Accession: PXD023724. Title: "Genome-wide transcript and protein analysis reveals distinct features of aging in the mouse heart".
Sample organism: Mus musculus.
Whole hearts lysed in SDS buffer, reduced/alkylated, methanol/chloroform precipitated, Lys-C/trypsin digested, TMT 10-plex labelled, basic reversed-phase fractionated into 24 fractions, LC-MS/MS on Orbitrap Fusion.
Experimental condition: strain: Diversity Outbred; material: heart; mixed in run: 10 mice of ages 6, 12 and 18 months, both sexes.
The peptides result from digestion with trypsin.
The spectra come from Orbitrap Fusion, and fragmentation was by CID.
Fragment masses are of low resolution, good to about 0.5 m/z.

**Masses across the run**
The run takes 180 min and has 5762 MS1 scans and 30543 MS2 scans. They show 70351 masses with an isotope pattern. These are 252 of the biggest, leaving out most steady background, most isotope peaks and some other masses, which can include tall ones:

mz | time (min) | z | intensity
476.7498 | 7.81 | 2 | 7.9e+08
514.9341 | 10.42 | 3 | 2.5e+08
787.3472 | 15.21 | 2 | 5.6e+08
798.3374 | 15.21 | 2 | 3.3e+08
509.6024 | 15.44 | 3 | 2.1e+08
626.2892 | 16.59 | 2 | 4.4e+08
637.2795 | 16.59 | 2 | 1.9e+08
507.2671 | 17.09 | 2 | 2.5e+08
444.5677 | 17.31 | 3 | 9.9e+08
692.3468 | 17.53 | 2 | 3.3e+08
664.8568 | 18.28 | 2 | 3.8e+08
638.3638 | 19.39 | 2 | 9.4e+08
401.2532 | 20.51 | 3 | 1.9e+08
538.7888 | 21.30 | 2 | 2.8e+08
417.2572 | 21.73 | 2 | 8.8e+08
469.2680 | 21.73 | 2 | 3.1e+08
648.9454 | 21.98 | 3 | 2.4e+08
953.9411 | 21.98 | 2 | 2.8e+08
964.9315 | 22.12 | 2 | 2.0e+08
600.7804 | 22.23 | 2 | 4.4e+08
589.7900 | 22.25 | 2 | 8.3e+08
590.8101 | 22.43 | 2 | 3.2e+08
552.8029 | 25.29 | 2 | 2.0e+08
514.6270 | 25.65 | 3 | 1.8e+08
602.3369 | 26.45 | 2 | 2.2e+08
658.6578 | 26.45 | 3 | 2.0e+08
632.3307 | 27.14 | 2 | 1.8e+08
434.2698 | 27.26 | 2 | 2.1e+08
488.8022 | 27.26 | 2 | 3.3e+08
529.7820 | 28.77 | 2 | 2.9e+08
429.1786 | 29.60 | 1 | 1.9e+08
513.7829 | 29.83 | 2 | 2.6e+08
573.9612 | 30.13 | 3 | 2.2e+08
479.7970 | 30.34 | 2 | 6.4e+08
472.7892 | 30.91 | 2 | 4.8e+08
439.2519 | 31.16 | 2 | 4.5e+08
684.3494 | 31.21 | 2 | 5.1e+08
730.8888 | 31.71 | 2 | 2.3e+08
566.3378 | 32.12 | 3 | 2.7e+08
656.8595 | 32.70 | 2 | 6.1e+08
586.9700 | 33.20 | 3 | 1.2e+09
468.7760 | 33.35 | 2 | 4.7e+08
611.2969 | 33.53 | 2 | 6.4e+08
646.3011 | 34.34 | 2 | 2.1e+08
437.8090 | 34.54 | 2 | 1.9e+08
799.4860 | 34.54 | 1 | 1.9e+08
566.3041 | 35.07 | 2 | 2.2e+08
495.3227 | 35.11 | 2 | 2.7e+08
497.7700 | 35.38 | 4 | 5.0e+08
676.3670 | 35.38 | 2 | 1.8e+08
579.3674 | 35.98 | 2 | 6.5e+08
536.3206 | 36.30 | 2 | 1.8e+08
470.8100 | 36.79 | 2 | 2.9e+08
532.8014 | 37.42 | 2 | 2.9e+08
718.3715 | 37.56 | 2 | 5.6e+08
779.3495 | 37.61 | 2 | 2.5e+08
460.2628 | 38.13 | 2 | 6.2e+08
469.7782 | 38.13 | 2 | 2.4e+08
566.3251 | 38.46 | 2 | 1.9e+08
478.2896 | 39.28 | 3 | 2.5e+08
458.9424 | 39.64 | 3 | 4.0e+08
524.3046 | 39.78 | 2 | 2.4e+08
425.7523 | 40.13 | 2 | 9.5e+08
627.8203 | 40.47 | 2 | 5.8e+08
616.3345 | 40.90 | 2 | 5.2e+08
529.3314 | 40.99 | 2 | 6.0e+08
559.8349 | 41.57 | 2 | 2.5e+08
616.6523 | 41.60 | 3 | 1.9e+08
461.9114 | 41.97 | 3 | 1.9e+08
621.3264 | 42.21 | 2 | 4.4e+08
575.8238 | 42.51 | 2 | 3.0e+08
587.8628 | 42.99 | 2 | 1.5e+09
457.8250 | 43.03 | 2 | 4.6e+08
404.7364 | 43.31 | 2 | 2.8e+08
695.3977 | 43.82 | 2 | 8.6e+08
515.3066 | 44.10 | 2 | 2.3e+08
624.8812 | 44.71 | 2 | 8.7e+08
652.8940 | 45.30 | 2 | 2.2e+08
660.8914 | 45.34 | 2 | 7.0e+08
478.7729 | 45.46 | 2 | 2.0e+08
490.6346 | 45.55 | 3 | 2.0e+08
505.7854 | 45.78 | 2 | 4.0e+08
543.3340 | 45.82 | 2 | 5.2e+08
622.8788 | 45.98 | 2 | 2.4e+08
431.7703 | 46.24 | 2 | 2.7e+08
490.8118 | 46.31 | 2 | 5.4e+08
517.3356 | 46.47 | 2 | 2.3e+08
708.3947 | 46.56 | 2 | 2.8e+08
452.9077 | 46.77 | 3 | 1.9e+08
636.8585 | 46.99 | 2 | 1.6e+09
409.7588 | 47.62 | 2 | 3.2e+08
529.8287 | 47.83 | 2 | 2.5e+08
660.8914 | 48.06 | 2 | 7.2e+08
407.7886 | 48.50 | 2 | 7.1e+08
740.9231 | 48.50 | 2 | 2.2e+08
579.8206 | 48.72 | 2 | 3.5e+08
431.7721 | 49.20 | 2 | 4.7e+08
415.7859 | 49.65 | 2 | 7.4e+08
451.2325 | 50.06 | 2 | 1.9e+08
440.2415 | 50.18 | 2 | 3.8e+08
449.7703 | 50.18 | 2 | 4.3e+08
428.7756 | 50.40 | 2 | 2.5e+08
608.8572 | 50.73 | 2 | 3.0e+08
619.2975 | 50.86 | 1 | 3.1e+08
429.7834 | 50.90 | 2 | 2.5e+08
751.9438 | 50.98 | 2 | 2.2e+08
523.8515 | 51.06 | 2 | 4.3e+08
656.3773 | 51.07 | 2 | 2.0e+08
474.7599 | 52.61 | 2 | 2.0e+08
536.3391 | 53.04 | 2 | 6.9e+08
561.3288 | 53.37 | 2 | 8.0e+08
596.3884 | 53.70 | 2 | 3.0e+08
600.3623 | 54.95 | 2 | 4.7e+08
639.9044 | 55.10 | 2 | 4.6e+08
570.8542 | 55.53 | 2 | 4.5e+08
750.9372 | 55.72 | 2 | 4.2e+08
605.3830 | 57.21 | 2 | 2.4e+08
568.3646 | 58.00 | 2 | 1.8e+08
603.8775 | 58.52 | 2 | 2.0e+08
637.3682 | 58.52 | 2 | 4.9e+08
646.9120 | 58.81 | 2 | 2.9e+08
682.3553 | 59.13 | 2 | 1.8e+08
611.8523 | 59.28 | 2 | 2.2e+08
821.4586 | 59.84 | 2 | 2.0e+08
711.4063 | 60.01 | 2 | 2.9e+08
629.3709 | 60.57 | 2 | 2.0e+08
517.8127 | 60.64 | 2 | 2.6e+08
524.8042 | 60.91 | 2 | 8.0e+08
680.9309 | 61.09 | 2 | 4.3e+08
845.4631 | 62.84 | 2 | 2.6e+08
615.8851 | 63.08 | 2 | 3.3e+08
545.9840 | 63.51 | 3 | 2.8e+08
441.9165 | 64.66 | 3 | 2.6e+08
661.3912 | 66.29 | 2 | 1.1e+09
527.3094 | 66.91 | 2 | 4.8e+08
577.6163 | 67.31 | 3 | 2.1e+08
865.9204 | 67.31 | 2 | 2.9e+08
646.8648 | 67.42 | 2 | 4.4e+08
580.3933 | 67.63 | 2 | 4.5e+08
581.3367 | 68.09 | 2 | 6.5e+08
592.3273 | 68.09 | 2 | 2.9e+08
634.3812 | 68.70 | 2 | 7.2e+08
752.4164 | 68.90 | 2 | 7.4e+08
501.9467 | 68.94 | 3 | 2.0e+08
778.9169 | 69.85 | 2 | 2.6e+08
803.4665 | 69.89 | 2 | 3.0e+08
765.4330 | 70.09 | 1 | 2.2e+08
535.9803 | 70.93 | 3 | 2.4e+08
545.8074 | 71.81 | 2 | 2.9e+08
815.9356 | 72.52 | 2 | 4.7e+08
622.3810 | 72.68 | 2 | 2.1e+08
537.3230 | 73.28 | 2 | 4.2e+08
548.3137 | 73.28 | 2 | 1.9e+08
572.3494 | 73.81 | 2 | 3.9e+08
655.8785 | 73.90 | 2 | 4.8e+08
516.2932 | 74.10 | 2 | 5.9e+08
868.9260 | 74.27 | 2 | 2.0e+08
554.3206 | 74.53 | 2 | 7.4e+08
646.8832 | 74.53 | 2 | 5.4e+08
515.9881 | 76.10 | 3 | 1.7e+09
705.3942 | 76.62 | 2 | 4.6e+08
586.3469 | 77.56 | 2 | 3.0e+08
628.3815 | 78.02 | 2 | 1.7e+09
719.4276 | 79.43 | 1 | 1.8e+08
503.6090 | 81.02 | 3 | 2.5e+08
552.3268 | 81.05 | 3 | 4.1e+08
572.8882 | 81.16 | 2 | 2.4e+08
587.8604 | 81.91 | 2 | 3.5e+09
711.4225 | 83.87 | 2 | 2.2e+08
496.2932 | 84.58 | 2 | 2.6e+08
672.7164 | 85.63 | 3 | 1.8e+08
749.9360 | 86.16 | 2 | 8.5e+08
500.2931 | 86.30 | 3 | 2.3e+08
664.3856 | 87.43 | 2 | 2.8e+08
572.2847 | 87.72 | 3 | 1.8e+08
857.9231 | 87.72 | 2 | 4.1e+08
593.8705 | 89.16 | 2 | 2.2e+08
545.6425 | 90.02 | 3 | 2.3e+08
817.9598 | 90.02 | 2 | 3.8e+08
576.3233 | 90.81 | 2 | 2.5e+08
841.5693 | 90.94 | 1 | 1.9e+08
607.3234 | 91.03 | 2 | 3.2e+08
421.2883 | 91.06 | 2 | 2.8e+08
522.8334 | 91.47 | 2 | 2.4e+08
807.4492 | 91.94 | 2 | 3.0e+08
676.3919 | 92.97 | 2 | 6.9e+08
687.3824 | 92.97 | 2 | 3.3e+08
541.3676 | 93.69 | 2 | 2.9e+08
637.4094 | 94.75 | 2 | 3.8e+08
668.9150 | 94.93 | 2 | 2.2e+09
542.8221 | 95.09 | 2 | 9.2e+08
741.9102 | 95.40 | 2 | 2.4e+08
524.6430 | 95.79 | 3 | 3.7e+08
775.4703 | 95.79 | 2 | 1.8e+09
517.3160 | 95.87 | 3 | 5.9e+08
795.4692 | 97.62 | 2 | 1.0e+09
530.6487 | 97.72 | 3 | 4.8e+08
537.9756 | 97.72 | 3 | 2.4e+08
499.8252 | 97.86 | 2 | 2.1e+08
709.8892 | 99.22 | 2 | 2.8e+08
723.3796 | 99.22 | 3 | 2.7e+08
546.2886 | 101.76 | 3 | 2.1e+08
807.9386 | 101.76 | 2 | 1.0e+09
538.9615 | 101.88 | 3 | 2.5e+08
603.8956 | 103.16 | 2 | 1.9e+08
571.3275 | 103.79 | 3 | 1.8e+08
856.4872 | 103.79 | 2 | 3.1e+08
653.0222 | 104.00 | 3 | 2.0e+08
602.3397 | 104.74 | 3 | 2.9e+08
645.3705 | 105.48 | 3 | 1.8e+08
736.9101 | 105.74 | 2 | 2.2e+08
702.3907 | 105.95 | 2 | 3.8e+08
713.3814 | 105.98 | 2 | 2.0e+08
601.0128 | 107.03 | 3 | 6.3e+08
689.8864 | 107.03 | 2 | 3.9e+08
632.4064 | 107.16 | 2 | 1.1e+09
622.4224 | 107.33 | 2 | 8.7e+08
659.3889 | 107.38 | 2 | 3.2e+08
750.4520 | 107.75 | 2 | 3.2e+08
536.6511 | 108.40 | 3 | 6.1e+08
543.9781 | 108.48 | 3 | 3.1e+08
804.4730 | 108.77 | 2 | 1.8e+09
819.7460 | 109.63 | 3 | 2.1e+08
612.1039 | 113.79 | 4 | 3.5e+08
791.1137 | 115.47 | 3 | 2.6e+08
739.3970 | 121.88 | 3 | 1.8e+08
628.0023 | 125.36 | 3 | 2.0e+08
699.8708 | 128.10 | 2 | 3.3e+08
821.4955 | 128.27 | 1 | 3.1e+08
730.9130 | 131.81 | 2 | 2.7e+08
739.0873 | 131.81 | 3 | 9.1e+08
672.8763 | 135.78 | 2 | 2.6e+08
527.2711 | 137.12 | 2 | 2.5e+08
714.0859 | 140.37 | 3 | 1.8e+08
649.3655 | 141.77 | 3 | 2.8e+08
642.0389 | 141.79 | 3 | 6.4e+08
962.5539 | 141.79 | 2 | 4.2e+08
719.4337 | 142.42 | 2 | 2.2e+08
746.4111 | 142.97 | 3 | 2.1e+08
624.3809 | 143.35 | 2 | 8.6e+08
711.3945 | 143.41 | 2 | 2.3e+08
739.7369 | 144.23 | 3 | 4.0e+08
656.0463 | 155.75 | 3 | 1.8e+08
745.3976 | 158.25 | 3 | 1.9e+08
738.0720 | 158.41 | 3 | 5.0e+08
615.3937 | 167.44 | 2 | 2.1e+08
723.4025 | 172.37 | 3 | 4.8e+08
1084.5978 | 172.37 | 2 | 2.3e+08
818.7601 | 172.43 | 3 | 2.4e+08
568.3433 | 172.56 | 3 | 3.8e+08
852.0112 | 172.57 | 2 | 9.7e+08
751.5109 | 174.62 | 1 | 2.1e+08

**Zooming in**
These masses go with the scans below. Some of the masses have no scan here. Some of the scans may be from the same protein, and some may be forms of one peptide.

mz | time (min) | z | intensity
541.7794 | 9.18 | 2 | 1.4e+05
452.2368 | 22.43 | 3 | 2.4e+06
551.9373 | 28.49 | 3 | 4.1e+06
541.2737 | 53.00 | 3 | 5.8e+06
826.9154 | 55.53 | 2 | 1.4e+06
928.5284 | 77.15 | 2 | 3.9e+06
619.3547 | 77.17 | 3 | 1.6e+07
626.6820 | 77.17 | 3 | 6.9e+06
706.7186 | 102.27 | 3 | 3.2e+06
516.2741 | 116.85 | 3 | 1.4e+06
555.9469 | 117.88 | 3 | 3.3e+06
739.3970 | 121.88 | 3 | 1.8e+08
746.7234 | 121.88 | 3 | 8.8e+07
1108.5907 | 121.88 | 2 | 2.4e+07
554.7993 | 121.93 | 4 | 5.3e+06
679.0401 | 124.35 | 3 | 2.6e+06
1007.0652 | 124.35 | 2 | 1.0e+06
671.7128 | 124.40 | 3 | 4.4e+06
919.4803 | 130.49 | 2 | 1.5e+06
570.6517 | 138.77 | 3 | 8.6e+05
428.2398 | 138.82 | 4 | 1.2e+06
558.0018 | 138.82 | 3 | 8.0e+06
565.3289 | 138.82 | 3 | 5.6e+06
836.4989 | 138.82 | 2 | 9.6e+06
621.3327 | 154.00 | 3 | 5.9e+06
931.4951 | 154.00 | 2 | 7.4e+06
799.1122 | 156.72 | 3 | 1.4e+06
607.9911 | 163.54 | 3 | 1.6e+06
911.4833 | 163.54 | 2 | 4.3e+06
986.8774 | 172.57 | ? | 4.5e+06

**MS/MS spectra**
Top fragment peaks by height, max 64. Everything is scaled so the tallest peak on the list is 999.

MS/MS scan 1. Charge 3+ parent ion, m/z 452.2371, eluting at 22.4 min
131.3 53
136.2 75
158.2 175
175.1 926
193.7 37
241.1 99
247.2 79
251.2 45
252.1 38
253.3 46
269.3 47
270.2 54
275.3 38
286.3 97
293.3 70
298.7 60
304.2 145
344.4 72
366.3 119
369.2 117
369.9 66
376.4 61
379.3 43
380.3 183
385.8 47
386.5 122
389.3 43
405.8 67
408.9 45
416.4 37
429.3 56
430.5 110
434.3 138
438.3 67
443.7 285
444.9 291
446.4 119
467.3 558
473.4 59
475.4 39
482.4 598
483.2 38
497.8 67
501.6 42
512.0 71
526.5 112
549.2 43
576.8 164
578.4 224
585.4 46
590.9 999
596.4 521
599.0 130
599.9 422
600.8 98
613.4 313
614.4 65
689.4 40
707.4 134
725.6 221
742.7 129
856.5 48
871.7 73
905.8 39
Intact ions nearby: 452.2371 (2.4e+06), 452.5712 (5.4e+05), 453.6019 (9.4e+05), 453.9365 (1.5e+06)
Shortlist:
1. [+229.1629]-RLMEEYER (confidence 99%)
Protein: Alpha-actinin-2 (Actn2, Q9JI91)
Interpreted peaks:
| m/z | ion |
|---|---|
| 590.9 | b_7++ |
| 175.1 | y_1+ |
| 482.4 | b_2-NH3+ |
| 467.3 | y_3+ |
| 596.4 | y_4+ |
| 613.4 | b_3-NH3+ |
| 444.9 | b_5++ |
| 578.4 | y_4-H2O+ |
| 380.3 | b_4++ |
| 158.2 | y_1-NH3+ |
| 304.2 | y_2+ |
| 386.5 | b_1+ |
| 446.4 | precursor-H2O+++ |
| 526.5 | b_6++ |
| 286.3 | y_2-H2O+ |
| 136.2 | imm. Y |
| 614.4 | b_3-NH3+ isotope |
| 298.7 | y_4++ |
| 856.5 | y_6+ |
| 483.2 | b_2-NH3+ isotope |

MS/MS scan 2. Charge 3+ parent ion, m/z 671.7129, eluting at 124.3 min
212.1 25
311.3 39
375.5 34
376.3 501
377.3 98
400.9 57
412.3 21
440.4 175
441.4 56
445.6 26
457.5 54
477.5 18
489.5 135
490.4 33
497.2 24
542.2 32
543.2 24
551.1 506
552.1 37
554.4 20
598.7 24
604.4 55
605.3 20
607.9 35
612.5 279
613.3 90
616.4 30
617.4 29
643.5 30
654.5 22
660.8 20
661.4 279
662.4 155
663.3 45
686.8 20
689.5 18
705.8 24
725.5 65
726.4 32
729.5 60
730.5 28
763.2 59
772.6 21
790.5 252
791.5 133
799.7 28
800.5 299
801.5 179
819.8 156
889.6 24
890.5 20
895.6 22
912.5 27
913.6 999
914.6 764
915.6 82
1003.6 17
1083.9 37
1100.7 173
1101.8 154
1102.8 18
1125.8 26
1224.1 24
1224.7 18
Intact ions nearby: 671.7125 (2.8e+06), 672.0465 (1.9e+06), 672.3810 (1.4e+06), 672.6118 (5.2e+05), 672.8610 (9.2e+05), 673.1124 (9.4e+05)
Shortlist:
1. [+229.1629]-GDVDLALPNVEGDLK[+229.1629] (confidence 99%)
Protein: AHNAK nucleoprotein (Ahnak, E9Q616)
Interpreted peaks:
| m/z | ion |
|---|---|
| 913.6 | b_7+ |
| 551.1 | y_8++ |
| 376.3 | y_1+ |
| 800.5 | b_6+ |
| 612.5 | b_10++ |
| 661.4 | y_4+ |
| 790.5 | y_5+ |
| 801.5 | b_6+ isotope |
| 1100.7 | y_8+ |
| 819.8 | b_14++ |
| 662.4 | y_4+ isotope |
| 489.5 | y_2+ |
| 791.5 | y_5+ isotope |
| 377.3 | y_1+ isotope |
| 729.5 | b_5+ |
| 763.2 | b_13++ |
| 604.4 | y_3+ |
| 457.5 | b_7++ |
| 490.4 | y_2+ isotope |
| 616.4 | b_4+ |
| 730.5 | b_5+ isotope |
| 889.6 | y_6+ |
| 895.6 | b_7-H2O+ |
| 605.3 | y_3+ isotope |
| 1003.6 | y_7+ |

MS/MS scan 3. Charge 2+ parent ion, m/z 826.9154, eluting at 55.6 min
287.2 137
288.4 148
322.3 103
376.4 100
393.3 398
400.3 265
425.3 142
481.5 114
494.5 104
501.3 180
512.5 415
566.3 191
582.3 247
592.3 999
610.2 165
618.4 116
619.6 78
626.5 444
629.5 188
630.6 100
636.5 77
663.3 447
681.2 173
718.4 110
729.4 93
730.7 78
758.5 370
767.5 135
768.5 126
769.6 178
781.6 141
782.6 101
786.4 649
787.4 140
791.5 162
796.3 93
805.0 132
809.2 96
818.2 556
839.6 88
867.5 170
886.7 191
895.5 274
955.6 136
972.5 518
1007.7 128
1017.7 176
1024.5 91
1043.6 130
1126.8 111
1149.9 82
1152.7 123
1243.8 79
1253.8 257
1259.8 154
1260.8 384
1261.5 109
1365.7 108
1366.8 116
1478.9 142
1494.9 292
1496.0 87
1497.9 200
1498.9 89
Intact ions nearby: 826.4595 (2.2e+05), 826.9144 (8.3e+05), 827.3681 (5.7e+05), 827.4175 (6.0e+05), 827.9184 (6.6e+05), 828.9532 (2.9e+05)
Shortlist:
1. [+229.1629]-GITQEQMNEFRA (confidence 99%)
Protein: Alpha-actinin-2 (Actn2, Q9JI91)
Interpreted peaks:
| m/z | ion |
|---|---|
| 818.2 | precursor-H2O++ |
| 393.3 | y_3+ |
| 1260.8 | b_9+ |
| 758.5 | b_5+ |
| 895.5 | y_7+ |
| 400.3 | b_2+ |
| 1253.8 | y_10+ |
| 886.7 | b_6+ |
| 629.5 | b_4+ |
| 1017.7 | b_7+ |
| 287.2 | b_1+ |
| 767.5 | y_6+ |
| 1152.7 | y_9+ |
| 1366.8 | y_11+ |
| 618.4 | y_5-H2O+ or y_10-H2O++ |
| 630.6 | b_4+ isotope |
| 1024.5 | y_8+ |
| 1243.8 | b_9-NH3+ |
| 636.5 | y_5+ |

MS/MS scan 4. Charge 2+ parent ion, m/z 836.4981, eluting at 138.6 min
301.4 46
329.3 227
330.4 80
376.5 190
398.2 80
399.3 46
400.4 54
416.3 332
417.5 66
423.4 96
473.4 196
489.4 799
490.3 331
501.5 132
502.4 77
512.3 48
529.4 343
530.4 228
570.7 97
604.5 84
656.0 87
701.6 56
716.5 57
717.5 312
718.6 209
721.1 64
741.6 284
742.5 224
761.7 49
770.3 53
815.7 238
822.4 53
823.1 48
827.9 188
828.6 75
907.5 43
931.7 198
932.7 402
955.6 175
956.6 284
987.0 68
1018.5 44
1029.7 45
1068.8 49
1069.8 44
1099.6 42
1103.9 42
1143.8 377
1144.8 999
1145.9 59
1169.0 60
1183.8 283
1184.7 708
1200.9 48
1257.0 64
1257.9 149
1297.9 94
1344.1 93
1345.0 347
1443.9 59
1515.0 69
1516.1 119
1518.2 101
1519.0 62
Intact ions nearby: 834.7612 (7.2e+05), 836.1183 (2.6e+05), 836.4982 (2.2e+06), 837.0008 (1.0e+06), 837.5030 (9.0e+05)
Shortlist:
1. [+229.1629]-VSLPDVDLDLK[+229.1629] (confidence 99%)
Protein: AHNAK nucleoprotein (Ahnak, E9Q616)
Interpreted peaks:
| m/z | ion |
|---|---|
| 489.4 | y_2+ |
| 1143.8 | y_8+ |
| 529.4 | b_3+ |
| 416.3 | b_2+ |
| 490.3 | y_2+ isotope |
| 717.5 | y_4+ |
| 741.6 | b_5+ |
| 1183.8 | b_9+ |
| 815.7 | y_5-NH3+ |
| 329.3 | b_1+ |
| 931.7 | y_6+ |
| 376.5 | y_1+ |
| 827.9 | precursor-H2O++ |
| 955.6 | b_7+ |
| 501.5 | a_3+ |
| 1344.1 | y_10+ |
| 604.5 | y_3+ |
| 417.5 | b_2+ isotope |
| 1068.8 | b_8+ |
| 301.4 | a_1+ |
| 1029.7 | y_7-NH3+ |

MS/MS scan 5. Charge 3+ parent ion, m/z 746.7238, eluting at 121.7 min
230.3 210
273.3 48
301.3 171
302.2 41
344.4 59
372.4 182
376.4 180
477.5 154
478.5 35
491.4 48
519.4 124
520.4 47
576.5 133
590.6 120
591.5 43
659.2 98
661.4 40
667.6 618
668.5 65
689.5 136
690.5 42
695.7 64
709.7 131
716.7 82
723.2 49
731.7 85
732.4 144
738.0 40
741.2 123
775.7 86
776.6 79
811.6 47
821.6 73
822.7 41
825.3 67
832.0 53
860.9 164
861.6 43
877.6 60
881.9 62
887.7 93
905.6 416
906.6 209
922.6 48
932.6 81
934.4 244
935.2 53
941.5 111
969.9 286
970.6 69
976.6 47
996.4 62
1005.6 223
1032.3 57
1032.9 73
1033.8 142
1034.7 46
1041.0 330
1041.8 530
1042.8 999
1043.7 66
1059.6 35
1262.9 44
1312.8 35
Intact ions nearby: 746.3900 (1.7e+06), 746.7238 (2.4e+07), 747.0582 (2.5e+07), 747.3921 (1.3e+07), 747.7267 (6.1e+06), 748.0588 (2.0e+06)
Shortlist: unidentified

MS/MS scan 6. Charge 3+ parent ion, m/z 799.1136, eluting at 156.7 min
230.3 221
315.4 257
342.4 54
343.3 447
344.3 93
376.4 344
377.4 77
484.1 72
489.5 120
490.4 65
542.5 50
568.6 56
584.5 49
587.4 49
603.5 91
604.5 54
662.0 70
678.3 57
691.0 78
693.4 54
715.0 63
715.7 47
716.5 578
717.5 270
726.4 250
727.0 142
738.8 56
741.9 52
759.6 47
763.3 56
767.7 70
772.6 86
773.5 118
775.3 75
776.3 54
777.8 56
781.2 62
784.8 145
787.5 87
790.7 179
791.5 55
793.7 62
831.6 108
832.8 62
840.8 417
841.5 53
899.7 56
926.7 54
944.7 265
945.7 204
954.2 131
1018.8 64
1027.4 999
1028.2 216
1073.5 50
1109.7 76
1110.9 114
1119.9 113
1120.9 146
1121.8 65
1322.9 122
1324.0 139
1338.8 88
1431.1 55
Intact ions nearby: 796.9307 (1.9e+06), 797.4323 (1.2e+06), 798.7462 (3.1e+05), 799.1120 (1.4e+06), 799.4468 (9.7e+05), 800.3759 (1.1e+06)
Shortlist:
1. [+229.1629]-LPQFGISTPGSDLDINIK[+229.1629] plus a sodium ion in place of a proton (+21.982 Da), site not determined (confidence 90%)
Protein: AHNAK nucleoprotein (Ahnak, E9Q616)
Interpreted peaks:
| m/z | ion |
|---|---|
| 1027.4 | y_17++ |
| 716.5 | y_4+ |
| 343.3 | b_1+ |
| 840.8 | b_14++ or y_14++ |
| 376.4 | y_1+ |
| 717.5 | y_4+ isotope |
| 944.7 | y_6+ |
| 315.4 | a_1+ |
| 726.4 | b_12++ |
| 945.7 | y_6+ isotope |
| 954.2 | b_16++ |
| 1322.9 | y_10+ |
| 489.5 | y_2+ |
| 831.6 | y_5+ |
| 603.5 | y_3+ |
| 772.6 | b_5+ |
| 377.4 | y_1+ isotope |
| 662.0 | y_10++ |
| 568.6 | b_3+ |
| 926.7 | y_6-H2O+ |

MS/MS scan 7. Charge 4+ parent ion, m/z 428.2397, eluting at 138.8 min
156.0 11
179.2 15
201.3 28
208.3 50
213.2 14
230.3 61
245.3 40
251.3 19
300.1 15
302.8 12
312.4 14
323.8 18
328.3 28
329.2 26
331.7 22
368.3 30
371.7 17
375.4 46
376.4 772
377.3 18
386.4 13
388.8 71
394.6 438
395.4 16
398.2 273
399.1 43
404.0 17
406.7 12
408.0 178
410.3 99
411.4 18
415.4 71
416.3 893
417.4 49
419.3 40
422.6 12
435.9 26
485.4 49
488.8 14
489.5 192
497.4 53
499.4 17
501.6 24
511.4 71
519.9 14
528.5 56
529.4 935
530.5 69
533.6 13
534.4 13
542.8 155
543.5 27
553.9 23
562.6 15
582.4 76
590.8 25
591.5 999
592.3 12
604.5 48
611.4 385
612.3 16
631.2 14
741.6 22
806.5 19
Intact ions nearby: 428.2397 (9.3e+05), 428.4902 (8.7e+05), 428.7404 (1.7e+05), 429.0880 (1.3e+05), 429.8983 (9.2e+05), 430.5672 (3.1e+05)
Compared with scan 4, this peptide measures about 37.95 Da heavier. Shared peaks include that scan's b_2+, b_3+, b_5+, y_1+, y_2+ and y_3+.
Shortlist:
1. [+229.1629]-VSLPDVDLDLK[+229.1629] + a calcium ion in place of two protons (+37.947 Da) (site open) (confidence 90%)
Protein: AHNAK nucleoprotein (Ahnak, E9Q616)
Interpreted peaks:
| m/z | ion |
|---|---|
| 591.5 | y_8++ |
| 529.4 | b_3+ |
| 416.3 | b_2+ |
| 376.4 | y_1+ |
| 611.4 | b_9++ |
| 398.2 | b_2-H2O+ |
| 489.5 | y_2+ |
| 542.8 | y_7++ |
| 511.4 | b_3-H2O+ |
| 530.5 | b_3+ isotope |
| 497.4 | b_7++ |
| 417.4 | b_2+ isotope |
| 485.4 | y_6++ |
| 604.5 | y_3+ |
| 399.1 | b_2-H2O+ isotope |
| 245.3 | y_2++ |
| 435.9 | y_5++ |
| 553.9 | b_8++ |
| 741.6 | b_5+ |
| 377.3 | y_1+ isotope |

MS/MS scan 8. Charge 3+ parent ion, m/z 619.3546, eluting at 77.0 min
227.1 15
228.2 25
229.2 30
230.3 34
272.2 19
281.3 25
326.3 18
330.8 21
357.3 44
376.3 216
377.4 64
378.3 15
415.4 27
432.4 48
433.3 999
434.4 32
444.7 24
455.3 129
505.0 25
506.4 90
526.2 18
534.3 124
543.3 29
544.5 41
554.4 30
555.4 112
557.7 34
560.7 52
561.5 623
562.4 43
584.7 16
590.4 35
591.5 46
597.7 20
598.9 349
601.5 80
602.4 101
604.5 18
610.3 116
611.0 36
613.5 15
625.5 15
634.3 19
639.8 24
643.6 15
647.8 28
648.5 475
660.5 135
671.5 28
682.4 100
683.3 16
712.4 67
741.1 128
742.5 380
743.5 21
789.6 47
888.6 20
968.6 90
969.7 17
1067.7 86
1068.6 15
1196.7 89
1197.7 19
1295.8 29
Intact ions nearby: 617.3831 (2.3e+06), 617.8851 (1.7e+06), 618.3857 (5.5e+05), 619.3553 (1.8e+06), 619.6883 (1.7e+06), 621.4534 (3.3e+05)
Shortlist:
1. [+229.1629]-VDINAPEVEVQGK[+229.1629] (confidence 99%)
Protein: AHNAK nucleoprotein (Ahnak, E9Q616)
Interpreted peaks:
| m/z | ion |
|---|---|
| 433.3 | y_2+ |
| 561.5 | y_3+ |
| 648.5 | b_10++ |
| 742.5 | b_5+ |
| 598.9 | b_9++ |
| 376.3 | y_1+ |
| 660.5 | y_4+ |
| 741.1 | b_12++ |
| 534.3 | b_8++ |
| 968.6 | b_7+ |
| 1196.7 | b_9+ |
| 1067.7 | b_8+ |
| 712.4 | b_11++ |
| 377.4 | y_1+ isotope |
| 789.6 | y_5+ |
| 562.4 | y_3+ isotope |
| 544.5 | y_3-NH3+ |
| 434.4 | y_2+ isotope |
| 1295.8 | b_10+ |
| 543.3 | y_3-H2O+ |
| 671.5 | b_4+ |
| 415.4 | y_2-H2O+ |
| 281.3 | y_3++ |
| 330.8 | y_4++ |
| 743.5 | b_5+ isotope |
| 888.6 | y_6+ |
| 1197.7 | b_9+ isotope |
| 969.7 | b_7+ isotope |
| 1068.6 | b_8+ isotope |

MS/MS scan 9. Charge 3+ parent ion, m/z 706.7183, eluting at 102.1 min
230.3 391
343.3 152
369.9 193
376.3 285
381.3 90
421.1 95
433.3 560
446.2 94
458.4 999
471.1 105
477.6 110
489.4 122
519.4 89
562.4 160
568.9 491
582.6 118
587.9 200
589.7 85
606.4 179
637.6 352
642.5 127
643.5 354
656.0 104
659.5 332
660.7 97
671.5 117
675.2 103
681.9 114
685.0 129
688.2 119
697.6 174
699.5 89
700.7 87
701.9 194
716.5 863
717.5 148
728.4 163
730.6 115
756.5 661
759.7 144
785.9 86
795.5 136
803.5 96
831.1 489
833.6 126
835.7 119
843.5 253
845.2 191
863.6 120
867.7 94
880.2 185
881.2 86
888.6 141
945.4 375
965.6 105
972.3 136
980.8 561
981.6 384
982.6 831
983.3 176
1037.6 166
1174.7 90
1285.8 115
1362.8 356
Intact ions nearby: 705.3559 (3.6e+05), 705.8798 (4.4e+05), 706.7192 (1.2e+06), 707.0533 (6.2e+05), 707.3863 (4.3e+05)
Shortlist:
1. [+229.1629]-LDANIPEVAVEGPEGK[+229.1629] with a sodium ion in place of a proton (+21.982 Da) (unlocalised) (confidence 90%)
Protein: AHNAK nucleoprotein (Ahnak, E9Q616)
Interpreted peaks:
| m/z | ion |
|---|---|
| 458.4 | b_2+ |
| 716.5 | y_5+ |
| 982.6 | b_7+ |
| 756.5 | b_5+ |
| 433.3 | y_2+ |
| 568.9 | y_9++ |
| 831.1 | y_14++ |
| 1362.8 | y_11+ |
| 643.5 | b_4+ |
| 659.5 | y_4+ |
| 376.3 | y_1+ |
| 843.5 | b_14++ |
| 701.9 | b_11++ |
| 1037.6 | y_8+ |
| 562.4 | y_3+ |
| 343.3 | b_1+ |
| 717.5 | y_5+ isotope |
| 888.6 | y_15++ |
| 795.5 | y_13++ |
| 730.6 | b_12++ |
| 681.9 | y_11++ |
| 965.6 | b_7-NH3+ |
| 660.7 | y_4+ isotope |
| 519.4 | y_8++ |

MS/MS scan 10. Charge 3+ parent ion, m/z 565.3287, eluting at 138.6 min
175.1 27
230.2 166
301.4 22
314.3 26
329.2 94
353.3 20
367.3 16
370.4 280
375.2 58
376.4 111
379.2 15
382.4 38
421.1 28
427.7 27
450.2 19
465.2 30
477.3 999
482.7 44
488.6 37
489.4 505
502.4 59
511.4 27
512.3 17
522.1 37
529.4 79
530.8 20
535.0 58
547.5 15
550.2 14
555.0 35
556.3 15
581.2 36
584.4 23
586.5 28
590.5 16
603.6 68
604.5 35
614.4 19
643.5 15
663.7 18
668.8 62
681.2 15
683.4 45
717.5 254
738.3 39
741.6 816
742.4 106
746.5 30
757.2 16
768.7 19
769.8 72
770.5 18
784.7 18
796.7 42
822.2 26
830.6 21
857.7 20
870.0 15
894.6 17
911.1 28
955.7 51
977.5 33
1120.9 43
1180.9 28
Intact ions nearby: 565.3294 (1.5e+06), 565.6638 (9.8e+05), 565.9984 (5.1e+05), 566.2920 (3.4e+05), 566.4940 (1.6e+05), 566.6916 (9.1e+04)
Compared with scan 4, the neutral mass is about 21.98 Da heavier. The peaks in common include scan 4's b_1+, b_3+, b_5+, y_1+, y_2+ and y_4+. Shifted by that mass: that scan's b_7+ to 977.5.
Shortlist:
1. [+229.1629]-VSLPDVDLDLK[+229.1629] with a sodium ion in place of a proton (+21.982 Da) (unlocalised) (confidence 90%)
Protein: AHNAK nucleoprotein (Ahnak, E9Q616)
Interpreted peaks:
| m/z | ion |
|---|---|
| 477.3 | y_6++ |
| 741.6 | b_5+ |
| 489.4 | y_2+ |
| 717.5 | y_4+ |
| 376.4 | y_1+ |
| 742.4 | b_5+ isotope |
| 329.2 | b_1+ |
| 529.4 | b_3+ |
| 603.6 | b_9++ |
| 535.0 | y_7++ |
| 683.4 | y_10++ |
| 977.5 | b_7+ |
| 586.5 | y_3-H2O+ |
| 511.4 | b_3-H2O+ |
| 427.7 | y_5++ |
| 301.4 | a_1+ |

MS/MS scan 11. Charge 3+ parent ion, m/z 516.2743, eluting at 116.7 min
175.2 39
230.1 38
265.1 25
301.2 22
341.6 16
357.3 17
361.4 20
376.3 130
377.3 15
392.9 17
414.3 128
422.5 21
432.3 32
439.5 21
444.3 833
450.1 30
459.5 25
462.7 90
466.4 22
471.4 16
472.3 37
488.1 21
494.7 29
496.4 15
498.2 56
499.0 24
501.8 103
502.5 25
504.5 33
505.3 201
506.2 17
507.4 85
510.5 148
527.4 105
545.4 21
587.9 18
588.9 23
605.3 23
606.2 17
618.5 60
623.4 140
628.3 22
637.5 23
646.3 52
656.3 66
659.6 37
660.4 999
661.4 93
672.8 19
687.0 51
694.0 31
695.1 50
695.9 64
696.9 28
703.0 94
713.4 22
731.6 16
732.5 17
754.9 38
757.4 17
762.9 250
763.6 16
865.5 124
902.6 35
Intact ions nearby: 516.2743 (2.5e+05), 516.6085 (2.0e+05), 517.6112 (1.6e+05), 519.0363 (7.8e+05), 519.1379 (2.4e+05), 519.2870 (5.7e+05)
Shortlist:
1. [+229.1629]-MALDIEIATYR + a sodium ion in place of a proton (+21.982 Da) (site open) (confidence 90%)
Protein: Vimentin (Vim, P20152) (or a close relative)
Interpreted peaks:
| m/z | ion |
|---|---|
| 660.4 | b_4+ |
| 444.3 | y_7++ |
| 623.4 | y_5+ |
| 414.3 | b_2-H2O+ |
| 527.4 | b_3-H2O+ |
| 501.8 | y_8++ |
| 661.4 | b_4+ isotope |
| 462.7 | b_6++ |
| 687.0 | b_10++ |
| 175.2 | y_1+ |
| 432.3 | b_2+ |
| 545.4 | b_3+ |

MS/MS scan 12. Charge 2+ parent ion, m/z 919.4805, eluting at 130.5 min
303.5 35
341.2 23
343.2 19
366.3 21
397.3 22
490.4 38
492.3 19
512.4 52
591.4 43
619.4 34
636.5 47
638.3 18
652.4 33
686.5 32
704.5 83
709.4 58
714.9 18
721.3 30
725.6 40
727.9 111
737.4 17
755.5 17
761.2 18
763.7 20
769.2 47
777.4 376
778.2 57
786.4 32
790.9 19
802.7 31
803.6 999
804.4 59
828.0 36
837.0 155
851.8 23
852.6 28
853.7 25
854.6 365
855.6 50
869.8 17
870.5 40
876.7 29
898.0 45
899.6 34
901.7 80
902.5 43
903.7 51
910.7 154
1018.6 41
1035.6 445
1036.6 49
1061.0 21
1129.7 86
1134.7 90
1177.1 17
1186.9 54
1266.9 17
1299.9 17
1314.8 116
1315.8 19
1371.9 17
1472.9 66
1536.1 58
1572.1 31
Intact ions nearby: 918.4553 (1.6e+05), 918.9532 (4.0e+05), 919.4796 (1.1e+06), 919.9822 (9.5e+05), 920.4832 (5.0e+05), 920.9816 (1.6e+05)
Shortlist:
1. [+229.1629]-IM[+15.9949]TLVDPNGQGTVTF (confidence 99%)
Protein: Alpha-actinin-2 (Actn2, Q9JI91)
Interpreted peaks:
| m/z | ion |
|---|---|
| 803.6 | b_5+ |
| 1035.6 | y_10+ |
| 910.7 | precursor-H2O++ |
| 1314.8 | b_10+ |
| 1134.7 | y_11+ |
| 1129.7 | b_8+ |
| 704.5 | b_4+ |
| 1472.9 | b_12+ |
| 804.4 | b_5+ isotope |
| 709.4 | y_7+ |
| 1186.9 | b_9+ |
| 1036.6 | y_10+ isotope |
| 591.4 | b_3+ |
| 1018.6 | y_10-NH3+ |
| 490.4 | b_2+ |
| 652.4 | y_6+ |
| 686.5 | b_4-H2O+ |
| 366.3 | y_3+ |
| 1315.8 | b_10+ isotope |
| 1371.9 | b_11+ |

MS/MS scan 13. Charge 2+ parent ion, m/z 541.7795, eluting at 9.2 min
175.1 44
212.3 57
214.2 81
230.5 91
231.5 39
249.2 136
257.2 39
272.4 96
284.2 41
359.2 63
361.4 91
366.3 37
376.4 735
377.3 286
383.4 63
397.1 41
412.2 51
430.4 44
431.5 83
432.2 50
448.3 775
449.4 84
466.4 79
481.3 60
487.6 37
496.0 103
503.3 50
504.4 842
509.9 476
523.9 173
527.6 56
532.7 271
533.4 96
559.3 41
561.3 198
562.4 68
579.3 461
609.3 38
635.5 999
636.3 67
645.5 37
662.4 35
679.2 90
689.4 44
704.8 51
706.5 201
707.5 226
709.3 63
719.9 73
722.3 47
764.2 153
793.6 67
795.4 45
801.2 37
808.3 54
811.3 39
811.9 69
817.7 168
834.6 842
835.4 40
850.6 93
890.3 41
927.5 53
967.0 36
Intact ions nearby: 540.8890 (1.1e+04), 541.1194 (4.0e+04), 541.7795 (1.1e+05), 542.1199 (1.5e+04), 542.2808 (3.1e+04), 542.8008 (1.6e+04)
Shortlist:
1. TM[+15.9949]QAMQK[+229.1629] (confidence 99%)
Protein: Alpha-actinin-2 (Actn2, Q9JI91)
Interpreted peaks:
| m/z | ion |
|---|---|
| 635.5 | y_3+ |
| 504.4 | y_2+ |
| 834.6 | y_5+ |
| 448.3 | b_4+ |
| 376.4 | y_1+ |
| 579.3 | b_5+ |
| 377.3 | b_3+ |
| 532.7 | precursor-H2O++ |
| 707.5 | b_6+ |
| 706.5 | y_4+ |
| 561.3 | b_5-H2O+ |
| 249.2 | b_2+ |
| 449.4 | b_4+ isotope |
| 636.3 | y_3+ isotope |
| 359.2 | b_3-H2O+ |
| 430.4 | b_4-H2O+ |

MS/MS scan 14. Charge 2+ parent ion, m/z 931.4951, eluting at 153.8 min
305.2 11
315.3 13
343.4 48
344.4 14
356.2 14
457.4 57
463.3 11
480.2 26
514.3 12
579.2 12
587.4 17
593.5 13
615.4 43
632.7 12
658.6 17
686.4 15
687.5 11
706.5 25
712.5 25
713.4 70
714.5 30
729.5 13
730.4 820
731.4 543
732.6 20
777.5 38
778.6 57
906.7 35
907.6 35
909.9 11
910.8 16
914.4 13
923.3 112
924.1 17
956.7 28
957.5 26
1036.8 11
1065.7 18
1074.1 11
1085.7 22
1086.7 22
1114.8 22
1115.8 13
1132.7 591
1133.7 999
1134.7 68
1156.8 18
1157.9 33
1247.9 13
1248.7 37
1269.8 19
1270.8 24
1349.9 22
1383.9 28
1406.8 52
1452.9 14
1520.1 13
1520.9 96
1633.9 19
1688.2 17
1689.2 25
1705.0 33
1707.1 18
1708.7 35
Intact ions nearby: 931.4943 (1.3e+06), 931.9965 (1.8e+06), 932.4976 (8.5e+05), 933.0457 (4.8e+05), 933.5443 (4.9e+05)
Shortlist:
1. [+229.1629]-LNGTDPEEAILSAFR (confidence 99%)
Protein: Myosin regulatory light chain 2, atrial isoform (Myl7, Q9QVP4)
Interpreted peaks:
| m/z | ion |
|---|---|
| 730.4 | b_5+ |
| 1132.7 | y_10+ |
| 713.4 | b_5-NH3+ |
| 457.4 | b_2+ |
| 343.4 | b_1+ |
| 615.4 | b_4+ |
| 777.5 | y_7+ |
| 906.7 | y_8+ |
| 714.5 | b_5-NH3+ isotope |
| 956.7 | b_7+ |
| 480.2 | y_4+ |
| 706.5 | y_6+ |
| 712.5 | b_5-H2O+ |
| 1085.7 | b_8+ |
| 1114.8 | y_10-H2O+ |
| 1115.8 | y_10-H2O+ isotope |

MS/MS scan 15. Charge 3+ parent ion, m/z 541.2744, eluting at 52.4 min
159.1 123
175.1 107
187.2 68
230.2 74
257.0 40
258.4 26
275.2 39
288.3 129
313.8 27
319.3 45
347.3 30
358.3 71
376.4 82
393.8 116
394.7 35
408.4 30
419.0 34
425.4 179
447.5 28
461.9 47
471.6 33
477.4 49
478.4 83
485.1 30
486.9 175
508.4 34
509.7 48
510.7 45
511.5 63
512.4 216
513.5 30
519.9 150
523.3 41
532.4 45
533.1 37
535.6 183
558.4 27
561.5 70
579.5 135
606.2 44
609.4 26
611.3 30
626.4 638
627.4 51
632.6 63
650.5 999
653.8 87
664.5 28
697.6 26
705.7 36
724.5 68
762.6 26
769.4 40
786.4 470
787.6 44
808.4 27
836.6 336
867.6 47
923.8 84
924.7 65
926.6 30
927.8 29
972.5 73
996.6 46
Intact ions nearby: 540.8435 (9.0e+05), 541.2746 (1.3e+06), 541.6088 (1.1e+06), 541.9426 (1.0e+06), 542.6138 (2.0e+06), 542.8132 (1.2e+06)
Shortlist:
1. [+229.1629]-TFTAWC[+57.0215]NSHLR (confidence 99%)
Protein: Alpha-actinin-2 (Actn2, Q9JI91) (or a close relative)
Interpreted peaks:
| m/z | ion |
|---|---|
| 650.5 | b_4+ |
| 626.4 | y_5+ |
| 786.4 | y_6+ |
| 836.6 | b_5+ |
| 512.4 | y_4+ |
| 535.6 | precursor-H2O+++ |
| 425.4 | y_3+ |
| 486.9 | y_7++ |
| 579.5 | b_3+ |
| 288.3 | y_2+ |
| 159.1 | imm. W |
| 393.8 | y_6++ |
| 175.1 | y_1+ |
| 478.4 | b_2+ |
| 972.5 | y_7+ |
| 724.5 | b_10++ |
| 627.4 | y_5+ isotope |
| 996.6 | b_6+ |
| 787.6 | y_6+ isotope |
| 513.5 | y_4+ isotope |
| 313.8 | y_5++ |

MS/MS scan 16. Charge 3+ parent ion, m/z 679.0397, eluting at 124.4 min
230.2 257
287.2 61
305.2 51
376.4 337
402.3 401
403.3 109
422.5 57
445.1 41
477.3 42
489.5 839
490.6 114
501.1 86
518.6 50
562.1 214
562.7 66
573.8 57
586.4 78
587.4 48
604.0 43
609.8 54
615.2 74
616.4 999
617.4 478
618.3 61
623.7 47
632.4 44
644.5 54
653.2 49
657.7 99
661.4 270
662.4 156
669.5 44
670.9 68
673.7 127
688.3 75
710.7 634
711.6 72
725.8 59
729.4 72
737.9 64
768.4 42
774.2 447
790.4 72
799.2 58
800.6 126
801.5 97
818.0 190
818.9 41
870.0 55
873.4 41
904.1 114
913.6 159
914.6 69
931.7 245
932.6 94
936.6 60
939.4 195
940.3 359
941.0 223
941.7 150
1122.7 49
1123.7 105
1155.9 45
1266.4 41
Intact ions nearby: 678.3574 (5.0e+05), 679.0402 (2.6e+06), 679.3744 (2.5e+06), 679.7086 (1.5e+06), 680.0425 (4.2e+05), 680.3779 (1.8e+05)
Shortlist: not identified

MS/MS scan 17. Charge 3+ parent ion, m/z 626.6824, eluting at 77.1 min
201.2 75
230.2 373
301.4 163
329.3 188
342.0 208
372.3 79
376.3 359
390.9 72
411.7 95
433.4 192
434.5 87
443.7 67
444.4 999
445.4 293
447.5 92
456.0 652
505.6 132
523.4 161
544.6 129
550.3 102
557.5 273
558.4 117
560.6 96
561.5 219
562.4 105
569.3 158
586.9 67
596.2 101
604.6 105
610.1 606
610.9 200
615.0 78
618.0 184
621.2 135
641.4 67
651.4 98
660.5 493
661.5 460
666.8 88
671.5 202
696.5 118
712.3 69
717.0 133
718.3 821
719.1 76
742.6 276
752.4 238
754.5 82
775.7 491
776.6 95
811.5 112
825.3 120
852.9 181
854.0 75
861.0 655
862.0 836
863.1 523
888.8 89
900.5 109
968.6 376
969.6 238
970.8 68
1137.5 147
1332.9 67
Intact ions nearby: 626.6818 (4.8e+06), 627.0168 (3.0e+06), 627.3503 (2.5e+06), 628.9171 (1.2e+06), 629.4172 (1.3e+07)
Compared with scan 8, this peptide measures about 21.98 Da heavier. Recurring here: that scan's b_4+, b_5+, b_7+, y_1+, y_2+, y_3+ and y_4+. Moved by the same mass, divided by the ion's charge: scan 8's b_9++ to 610.1, y_5+ to 811.5.
Shortlist:
1. [+229.1629]-VDINAPEVEVQGK[+229.1629], carrying a sodium ion in place of a proton (+21.982 Da) at an undetermined site (confidence 90%)
Protein: AHNAK nucleoprotein (Ahnak, E9Q616)
Interpreted peaks:
| m/z | ion |
|---|---|
| 444.4 | b_2+ |
| 718.3 | y_11++ |
| 456.0 | y_6++ |
| 610.1 | b_9++ |
| 660.5 | y_4+ |
| 775.7 | y_12++ |
| 968.6 | b_7+ |
| 376.3 | y_1+ |
| 445.4 | b_2+ isotope |
| 742.6 | b_5+ |
| 557.5 | b_3+ |
| 969.6 | b_7+ isotope |
| 561.5 | y_3+ |
| 671.5 | b_4+ |
| 433.4 | y_2+ |
| 329.3 | b_1+ |
| 301.4 | a_1+ |
| 558.4 | b_3+ isotope |
| 811.5 | y_5+ |
| 604.6 | y_9++ |
| 562.4 | y_3+ isotope |

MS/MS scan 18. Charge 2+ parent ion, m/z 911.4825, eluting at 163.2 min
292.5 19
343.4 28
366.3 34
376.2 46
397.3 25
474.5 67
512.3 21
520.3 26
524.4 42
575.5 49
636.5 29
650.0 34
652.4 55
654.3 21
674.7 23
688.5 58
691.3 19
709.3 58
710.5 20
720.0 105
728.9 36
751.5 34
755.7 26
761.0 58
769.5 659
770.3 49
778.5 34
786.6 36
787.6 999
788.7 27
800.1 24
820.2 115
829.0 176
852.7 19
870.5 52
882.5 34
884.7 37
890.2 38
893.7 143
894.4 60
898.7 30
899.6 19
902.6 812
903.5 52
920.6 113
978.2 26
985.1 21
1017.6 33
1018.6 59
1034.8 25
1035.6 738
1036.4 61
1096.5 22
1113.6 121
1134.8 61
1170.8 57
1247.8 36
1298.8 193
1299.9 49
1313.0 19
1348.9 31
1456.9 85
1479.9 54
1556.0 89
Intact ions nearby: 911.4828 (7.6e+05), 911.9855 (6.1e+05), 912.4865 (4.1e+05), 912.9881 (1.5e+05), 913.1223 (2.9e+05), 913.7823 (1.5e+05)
Against scan 12, this peptide measures about 16.00 Da lighter. The peaks in common include scan 12's y_3+, y_6+, y_10+ and y_11+. Shifted by that mass: that scan's b_2+ to 474.5, b_3+ to 575.5, b_4+ to 688.5, b_5+ to 787.6, b_8+ to 1113.6.
Shortlist:
1. [+229.1629]-IMTLVDPNGQGTVTF (confidence 99%)
Protein: Alpha-actinin-2 (Actn2, Q9JI91)
Interpreted peaks:
| m/z | ion |
|---|---|
| 787.6 | b_5+ |
| 1035.6 | y_10+ |
| 769.5 | b_5-H2O+ |
| 1298.8 | b_10+ |
| 1113.6 | b_8+ |
| 920.6 | y_9+ |
| 1556.0 | b_13+ |
| 1456.9 | b_12+ |
| 474.5 | b_2+ |
| 1036.4 | y_10+ isotope |
| 1134.8 | y_11+ |
| 1018.6 | y_10-NH3+ |
| 688.5 | b_4+ |
| 1170.8 | b_9+ |
| 652.4 | y_6+ |
| 1479.9 | y_14+ |
| 575.5 | b_3+ |
| 770.3 | b_5-H2O+ isotope |
| 1299.9 | b_10+ isotope |
| 524.4 | y_5+ |
| 884.7 | b_6-H2O+ |
| 1247.8 | y_12+ |
| 366.3 | y_3+ |
| 1017.6 | y_10-H2O+ |
| 1348.9 | y_13+ |
| 343.4 | b_1+ |
| 788.7 | b_5+ isotope |

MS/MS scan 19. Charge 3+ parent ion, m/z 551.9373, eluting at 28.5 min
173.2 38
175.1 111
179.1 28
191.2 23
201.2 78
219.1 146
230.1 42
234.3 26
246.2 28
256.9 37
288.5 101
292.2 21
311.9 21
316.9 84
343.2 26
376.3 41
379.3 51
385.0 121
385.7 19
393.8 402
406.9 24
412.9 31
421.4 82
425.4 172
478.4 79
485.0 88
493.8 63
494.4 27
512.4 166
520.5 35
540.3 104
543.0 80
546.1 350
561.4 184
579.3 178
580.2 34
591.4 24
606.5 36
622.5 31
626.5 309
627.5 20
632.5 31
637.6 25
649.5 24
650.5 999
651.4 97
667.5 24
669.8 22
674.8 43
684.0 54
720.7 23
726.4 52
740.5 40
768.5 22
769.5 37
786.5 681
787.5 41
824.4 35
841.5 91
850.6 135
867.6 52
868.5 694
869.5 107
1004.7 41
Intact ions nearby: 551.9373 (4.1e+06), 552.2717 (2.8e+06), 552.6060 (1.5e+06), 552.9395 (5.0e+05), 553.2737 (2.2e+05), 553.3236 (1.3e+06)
Relative to scan 15, this peptide measures about 31.99 Da heavier. The peaks in common include scan 15's b_4+, y_1+, y_2+, y_3+, y_4+, y_5+, y_6+ and y_6++. Shifted by that mass, divided by the ion's charge: that scan's b_5+ to 868.5, b_10++ to 740.5.
Shortlist:
1. [+229.1629]-TFTAW[+31.9898]C[+57.0215]NSHLR (confidence 90%)
Protein: Alpha-actinin-2 (Actn2, Q9JI91) (or a close relative)
Interpreted peaks:
| m/z | ion |
|---|---|
| 650.5 | b_4+ |
| 868.5 | b_5+ |
| 786.5 | y_6+ |
| 393.8 | y_6++ |
| 546.1 | precursor-H2O+++ |
| 626.5 | y_5+ |
| 561.4 | b_3-H2O+ |
| 579.3 | b_3+ |
| 425.4 | y_3+ |
| 512.4 | y_4+ |
| 850.6 | b_5-H2O+ |
| 385.0 | y_6-H2O++ |
| 175.1 | y_1+ |
| 869.5 | b_5+ isotope |
| 288.5 | y_2+ |
| 651.4 | b_4+ isotope |
| 478.4 | b_2+ |
| 684.0 | b_9++ |
| 787.5 | y_6+ isotope |
| 740.5 | b_10++ |
| 580.2 | b_3+ isotope |
| 632.5 | b_4-H2O+ |
| 768.5 | y_6-H2O+ |
| 627.5 | y_5+ isotope |

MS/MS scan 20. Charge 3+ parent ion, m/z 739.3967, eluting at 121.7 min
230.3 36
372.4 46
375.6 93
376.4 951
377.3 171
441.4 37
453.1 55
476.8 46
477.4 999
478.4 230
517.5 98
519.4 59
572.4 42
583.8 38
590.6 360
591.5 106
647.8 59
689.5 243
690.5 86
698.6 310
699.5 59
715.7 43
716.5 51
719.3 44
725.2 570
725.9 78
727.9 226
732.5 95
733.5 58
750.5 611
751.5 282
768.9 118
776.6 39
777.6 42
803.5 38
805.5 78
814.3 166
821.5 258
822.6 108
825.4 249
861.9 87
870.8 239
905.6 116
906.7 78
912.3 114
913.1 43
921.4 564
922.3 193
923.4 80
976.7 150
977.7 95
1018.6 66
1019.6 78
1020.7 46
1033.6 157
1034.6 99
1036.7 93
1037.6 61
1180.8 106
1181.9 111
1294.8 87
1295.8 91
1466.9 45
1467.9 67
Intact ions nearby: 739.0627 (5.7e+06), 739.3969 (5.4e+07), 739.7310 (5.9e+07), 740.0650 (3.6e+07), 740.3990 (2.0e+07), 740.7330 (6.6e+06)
Shortlist:
1. [+229.1629]-AAFGLSEAGFNTAC[+57.0215]LTK[+229.1629] (confidence 99%)
Protein: Succinate dehydrogenase [ubiquinone] flavoprotein subunit, mitochondrial (Sdha, Q8K2B3)
Interpreted peaks:
| m/z | ion |
|---|---|
| 477.4 | y_2+ |
| 376.4 | y_1+ |
| 750.5 | y_4+ |
| 725.2 | b_13-H2O++ |
| 921.4 | b_16++ |
| 590.6 | y_3+ |
| 698.6 | b_12++ |
| 751.5 | y_4+ isotope |
| 821.5 | y_5+ |
| 689.5 | b_5+ |
| 870.8 | b_15++ |
| 478.4 | y_2+ isotope |
| 377.3 | y_1+ isotope |
| 814.3 | b_14++ |
| 1033.6 | b_9+ |
| 976.7 | b_8+ |
| 905.6 | b_7+ |
| 912.3 | b_16-H2O++ |
| 822.6 | y_5+ isotope |
| 1180.8 | b_10+ |
| 591.5 | y_3+ isotope |
| 1034.6 | b_9+ isotope |
| 517.5 | b_9++ |
| 732.5 | y_4-H2O+ |
| 977.7 | b_8+ isotope |
| 1036.7 | y_7+ |
| 1294.8 | b_11+ |
| 690.5 | b_5+ isotope |
| 1019.6 | y_7-NH3+ |
| 906.7 | b_7+ isotope |
| 1018.6 | y_7-H2O+ |
| 1037.6 | y_7+ isotope |
| 519.4 | b_3+ |
| 372.4 | b_2+ |
| 1020.7 | y_7-NH3+ isotope |
| 1466.9 | b_13+ |
| 572.4 | y_3-H2O+ |
| 776.6 | b_6+ |
| 803.5 | y_5-H2O+ |

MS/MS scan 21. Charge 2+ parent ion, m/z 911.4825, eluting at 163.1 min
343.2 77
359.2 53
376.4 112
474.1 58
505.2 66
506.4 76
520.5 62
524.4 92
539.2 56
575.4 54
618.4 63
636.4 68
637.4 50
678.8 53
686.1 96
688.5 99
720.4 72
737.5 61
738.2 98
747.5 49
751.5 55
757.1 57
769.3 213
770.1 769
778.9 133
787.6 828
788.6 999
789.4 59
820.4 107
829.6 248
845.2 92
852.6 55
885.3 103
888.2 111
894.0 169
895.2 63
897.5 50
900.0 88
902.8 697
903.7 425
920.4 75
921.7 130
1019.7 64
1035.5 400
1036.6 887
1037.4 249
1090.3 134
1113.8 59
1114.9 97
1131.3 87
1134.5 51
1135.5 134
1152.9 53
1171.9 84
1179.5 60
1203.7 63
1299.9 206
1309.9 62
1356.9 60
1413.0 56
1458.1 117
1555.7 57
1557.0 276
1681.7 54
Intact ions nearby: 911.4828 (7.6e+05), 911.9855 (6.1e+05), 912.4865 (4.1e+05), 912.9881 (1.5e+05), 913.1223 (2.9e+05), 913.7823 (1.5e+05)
Same precursor as scan 18 and at about the same time. Shared peaks include scan 18's b_4+, b_5+, b_8+, b_13+, y_5+, y_9+, y_10+ and y_11+.
Shortlist:
1. [+229.1629]-IMTLVDPNGQGTVTF (confidence 99%)
Protein: Alpha-actinin-2 (Actn2, Q9JI91)
Interpreted peaks:
| m/z | ion |
|---|---|
| 787.6 | b_5+ |
| 902.8 | precursor-H2O++ |
| 1035.5 | y_10+ |
| 688.5 | b_4+ |
| 524.4 | y_5+ |
| 343.2 | b_1+ |
| 506.4 | y_5-H2O+ |
| 920.4 | y_9+ |
| 1113.8 | b_8+ |
| 1555.7 | b_13+ |
| 575.4 | b_3+ |
| 1152.9 | b_9-H2O+ |
| 1134.5 | y_11+ |

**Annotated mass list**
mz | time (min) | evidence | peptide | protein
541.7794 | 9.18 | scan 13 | TM[+15.9949]QAMQK[+229.1629] | Actn2
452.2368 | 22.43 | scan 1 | [+229.1629]-RLMEEYER | Actn2
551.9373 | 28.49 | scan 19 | [+229.1629]-TFTAW[+31.9898]C[+57.0215]NSHLR | Actn2 (or a close relative)
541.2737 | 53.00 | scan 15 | [+229.1629]-TFTAWC[+57.0215]NSHLR | Actn2 (or a close relative)
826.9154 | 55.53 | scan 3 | [+229.1629]-GITQEQMNEFRA | Actn2
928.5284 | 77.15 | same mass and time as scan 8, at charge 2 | [+229.1629]-VDINAPEVEVQGK[+229.1629] | Ahnak
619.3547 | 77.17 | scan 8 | [+229.1629]-VDINAPEVEVQGK[+229.1629] | Ahnak
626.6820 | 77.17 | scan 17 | [+229.1629]-VDINAPEVEVQGK[+229.1629] with a sodium ion in place of a proton (+21.982 Da); the site is not settled | Ahnak
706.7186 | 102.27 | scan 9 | [+229.1629]-LDANIPEVAVEGPEGK[+229.1629] plus a sodium ion in place of a proton (+21.982 Da), site not determined | Ahnak
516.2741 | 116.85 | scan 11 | [+229.1629]-MALDIEIATYR plus a sodium ion in place of a proton (+21.982 Da), site not determined | Vim (or a close relative)
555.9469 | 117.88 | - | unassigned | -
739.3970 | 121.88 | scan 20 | [+229.1629]-AAFGLSEAGFNTAC[+57.0215]LTK[+229.1629] | Sdha
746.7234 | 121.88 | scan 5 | unassigned | -
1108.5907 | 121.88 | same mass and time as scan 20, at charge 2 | [+229.1629]-AAFGLSEAGFNTAC[+57.0215]LTK[+229.1629] | Sdha
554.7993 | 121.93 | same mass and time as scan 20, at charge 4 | [+229.1629]-AAFGLSEAGFNTAC[+57.0215]LTK[+229.1629] | Sdha
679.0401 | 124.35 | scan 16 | unassigned | -
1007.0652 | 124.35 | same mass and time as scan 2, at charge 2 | [+229.1629]-GDVDLALPNVEGDLK[+229.1629] | Ahnak
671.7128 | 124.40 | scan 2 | [+229.1629]-GDVDLALPNVEGDLK[+229.1629] | Ahnak
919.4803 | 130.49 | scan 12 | [+229.1629]-IM[+15.9949]TLVDPNGQGTVTF | Actn2
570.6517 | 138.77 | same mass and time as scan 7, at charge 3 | [+229.1629]-VSLPDVDLDLK[+229.1629] with a calcium ion in place of two protons (+37.947 Da); the site is not settled | Ahnak
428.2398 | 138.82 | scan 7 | [+229.1629]-VSLPDVDLDLK[+229.1629] + a calcium ion in place of two protons (+37.947 Da) (site open) | Ahnak
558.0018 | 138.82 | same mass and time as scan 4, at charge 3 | [+229.1629]-VSLPDVDLDLK[+229.1629] | Ahnak
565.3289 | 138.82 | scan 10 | [+229.1629]-VSLPDVDLDLK[+229.1629] and a sodium ion in place of a proton (+21.982 Da), position not fixed by the fragments | Ahnak
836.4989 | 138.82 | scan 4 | [+229.1629]-VSLPDVDLDLK[+229.1629] | Ahnak
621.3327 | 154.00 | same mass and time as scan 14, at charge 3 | [+229.1629]-LNGTDPEEAILSAFR | Myl7
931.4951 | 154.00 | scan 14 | [+229.1629]-LNGTDPEEAILSAFR | Myl7
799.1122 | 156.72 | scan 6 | [+229.1629]-LPQFGISTPGSDLDINIK[+229.1629] with a sodium ion in place of a proton (+21.982 Da) (unlocalised) | Ahnak
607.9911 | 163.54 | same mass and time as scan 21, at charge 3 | [+229.1629]-IMTLVDPNGQGTVTF | Actn2
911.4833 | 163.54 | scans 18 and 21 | [+229.1629]-IMTLVDPNGQGTVTF | Actn2
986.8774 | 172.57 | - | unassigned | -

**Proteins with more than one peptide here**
- Scans 1, 3, 12, 13, 15, 18, 19 and 21: 5 peptides of Alpha-actinin-2 (Actn2, Q9JI91). These scans cover residues 43-53, 281-288, 312-318, 749-760 and 797-811 of its 894 residues. 1 of the peptides could also come from a close relative.
- Scans 2, 4, 6, 7, 8, 9, 10 and 17: 5 peptides of AHNAK nucleoprotein (Ahnak, E9Q616). These scans cover residues 1066-1076, 2337-2352, 3113-3125, 4253-4267 and 5188-5205 of its 5656 residues.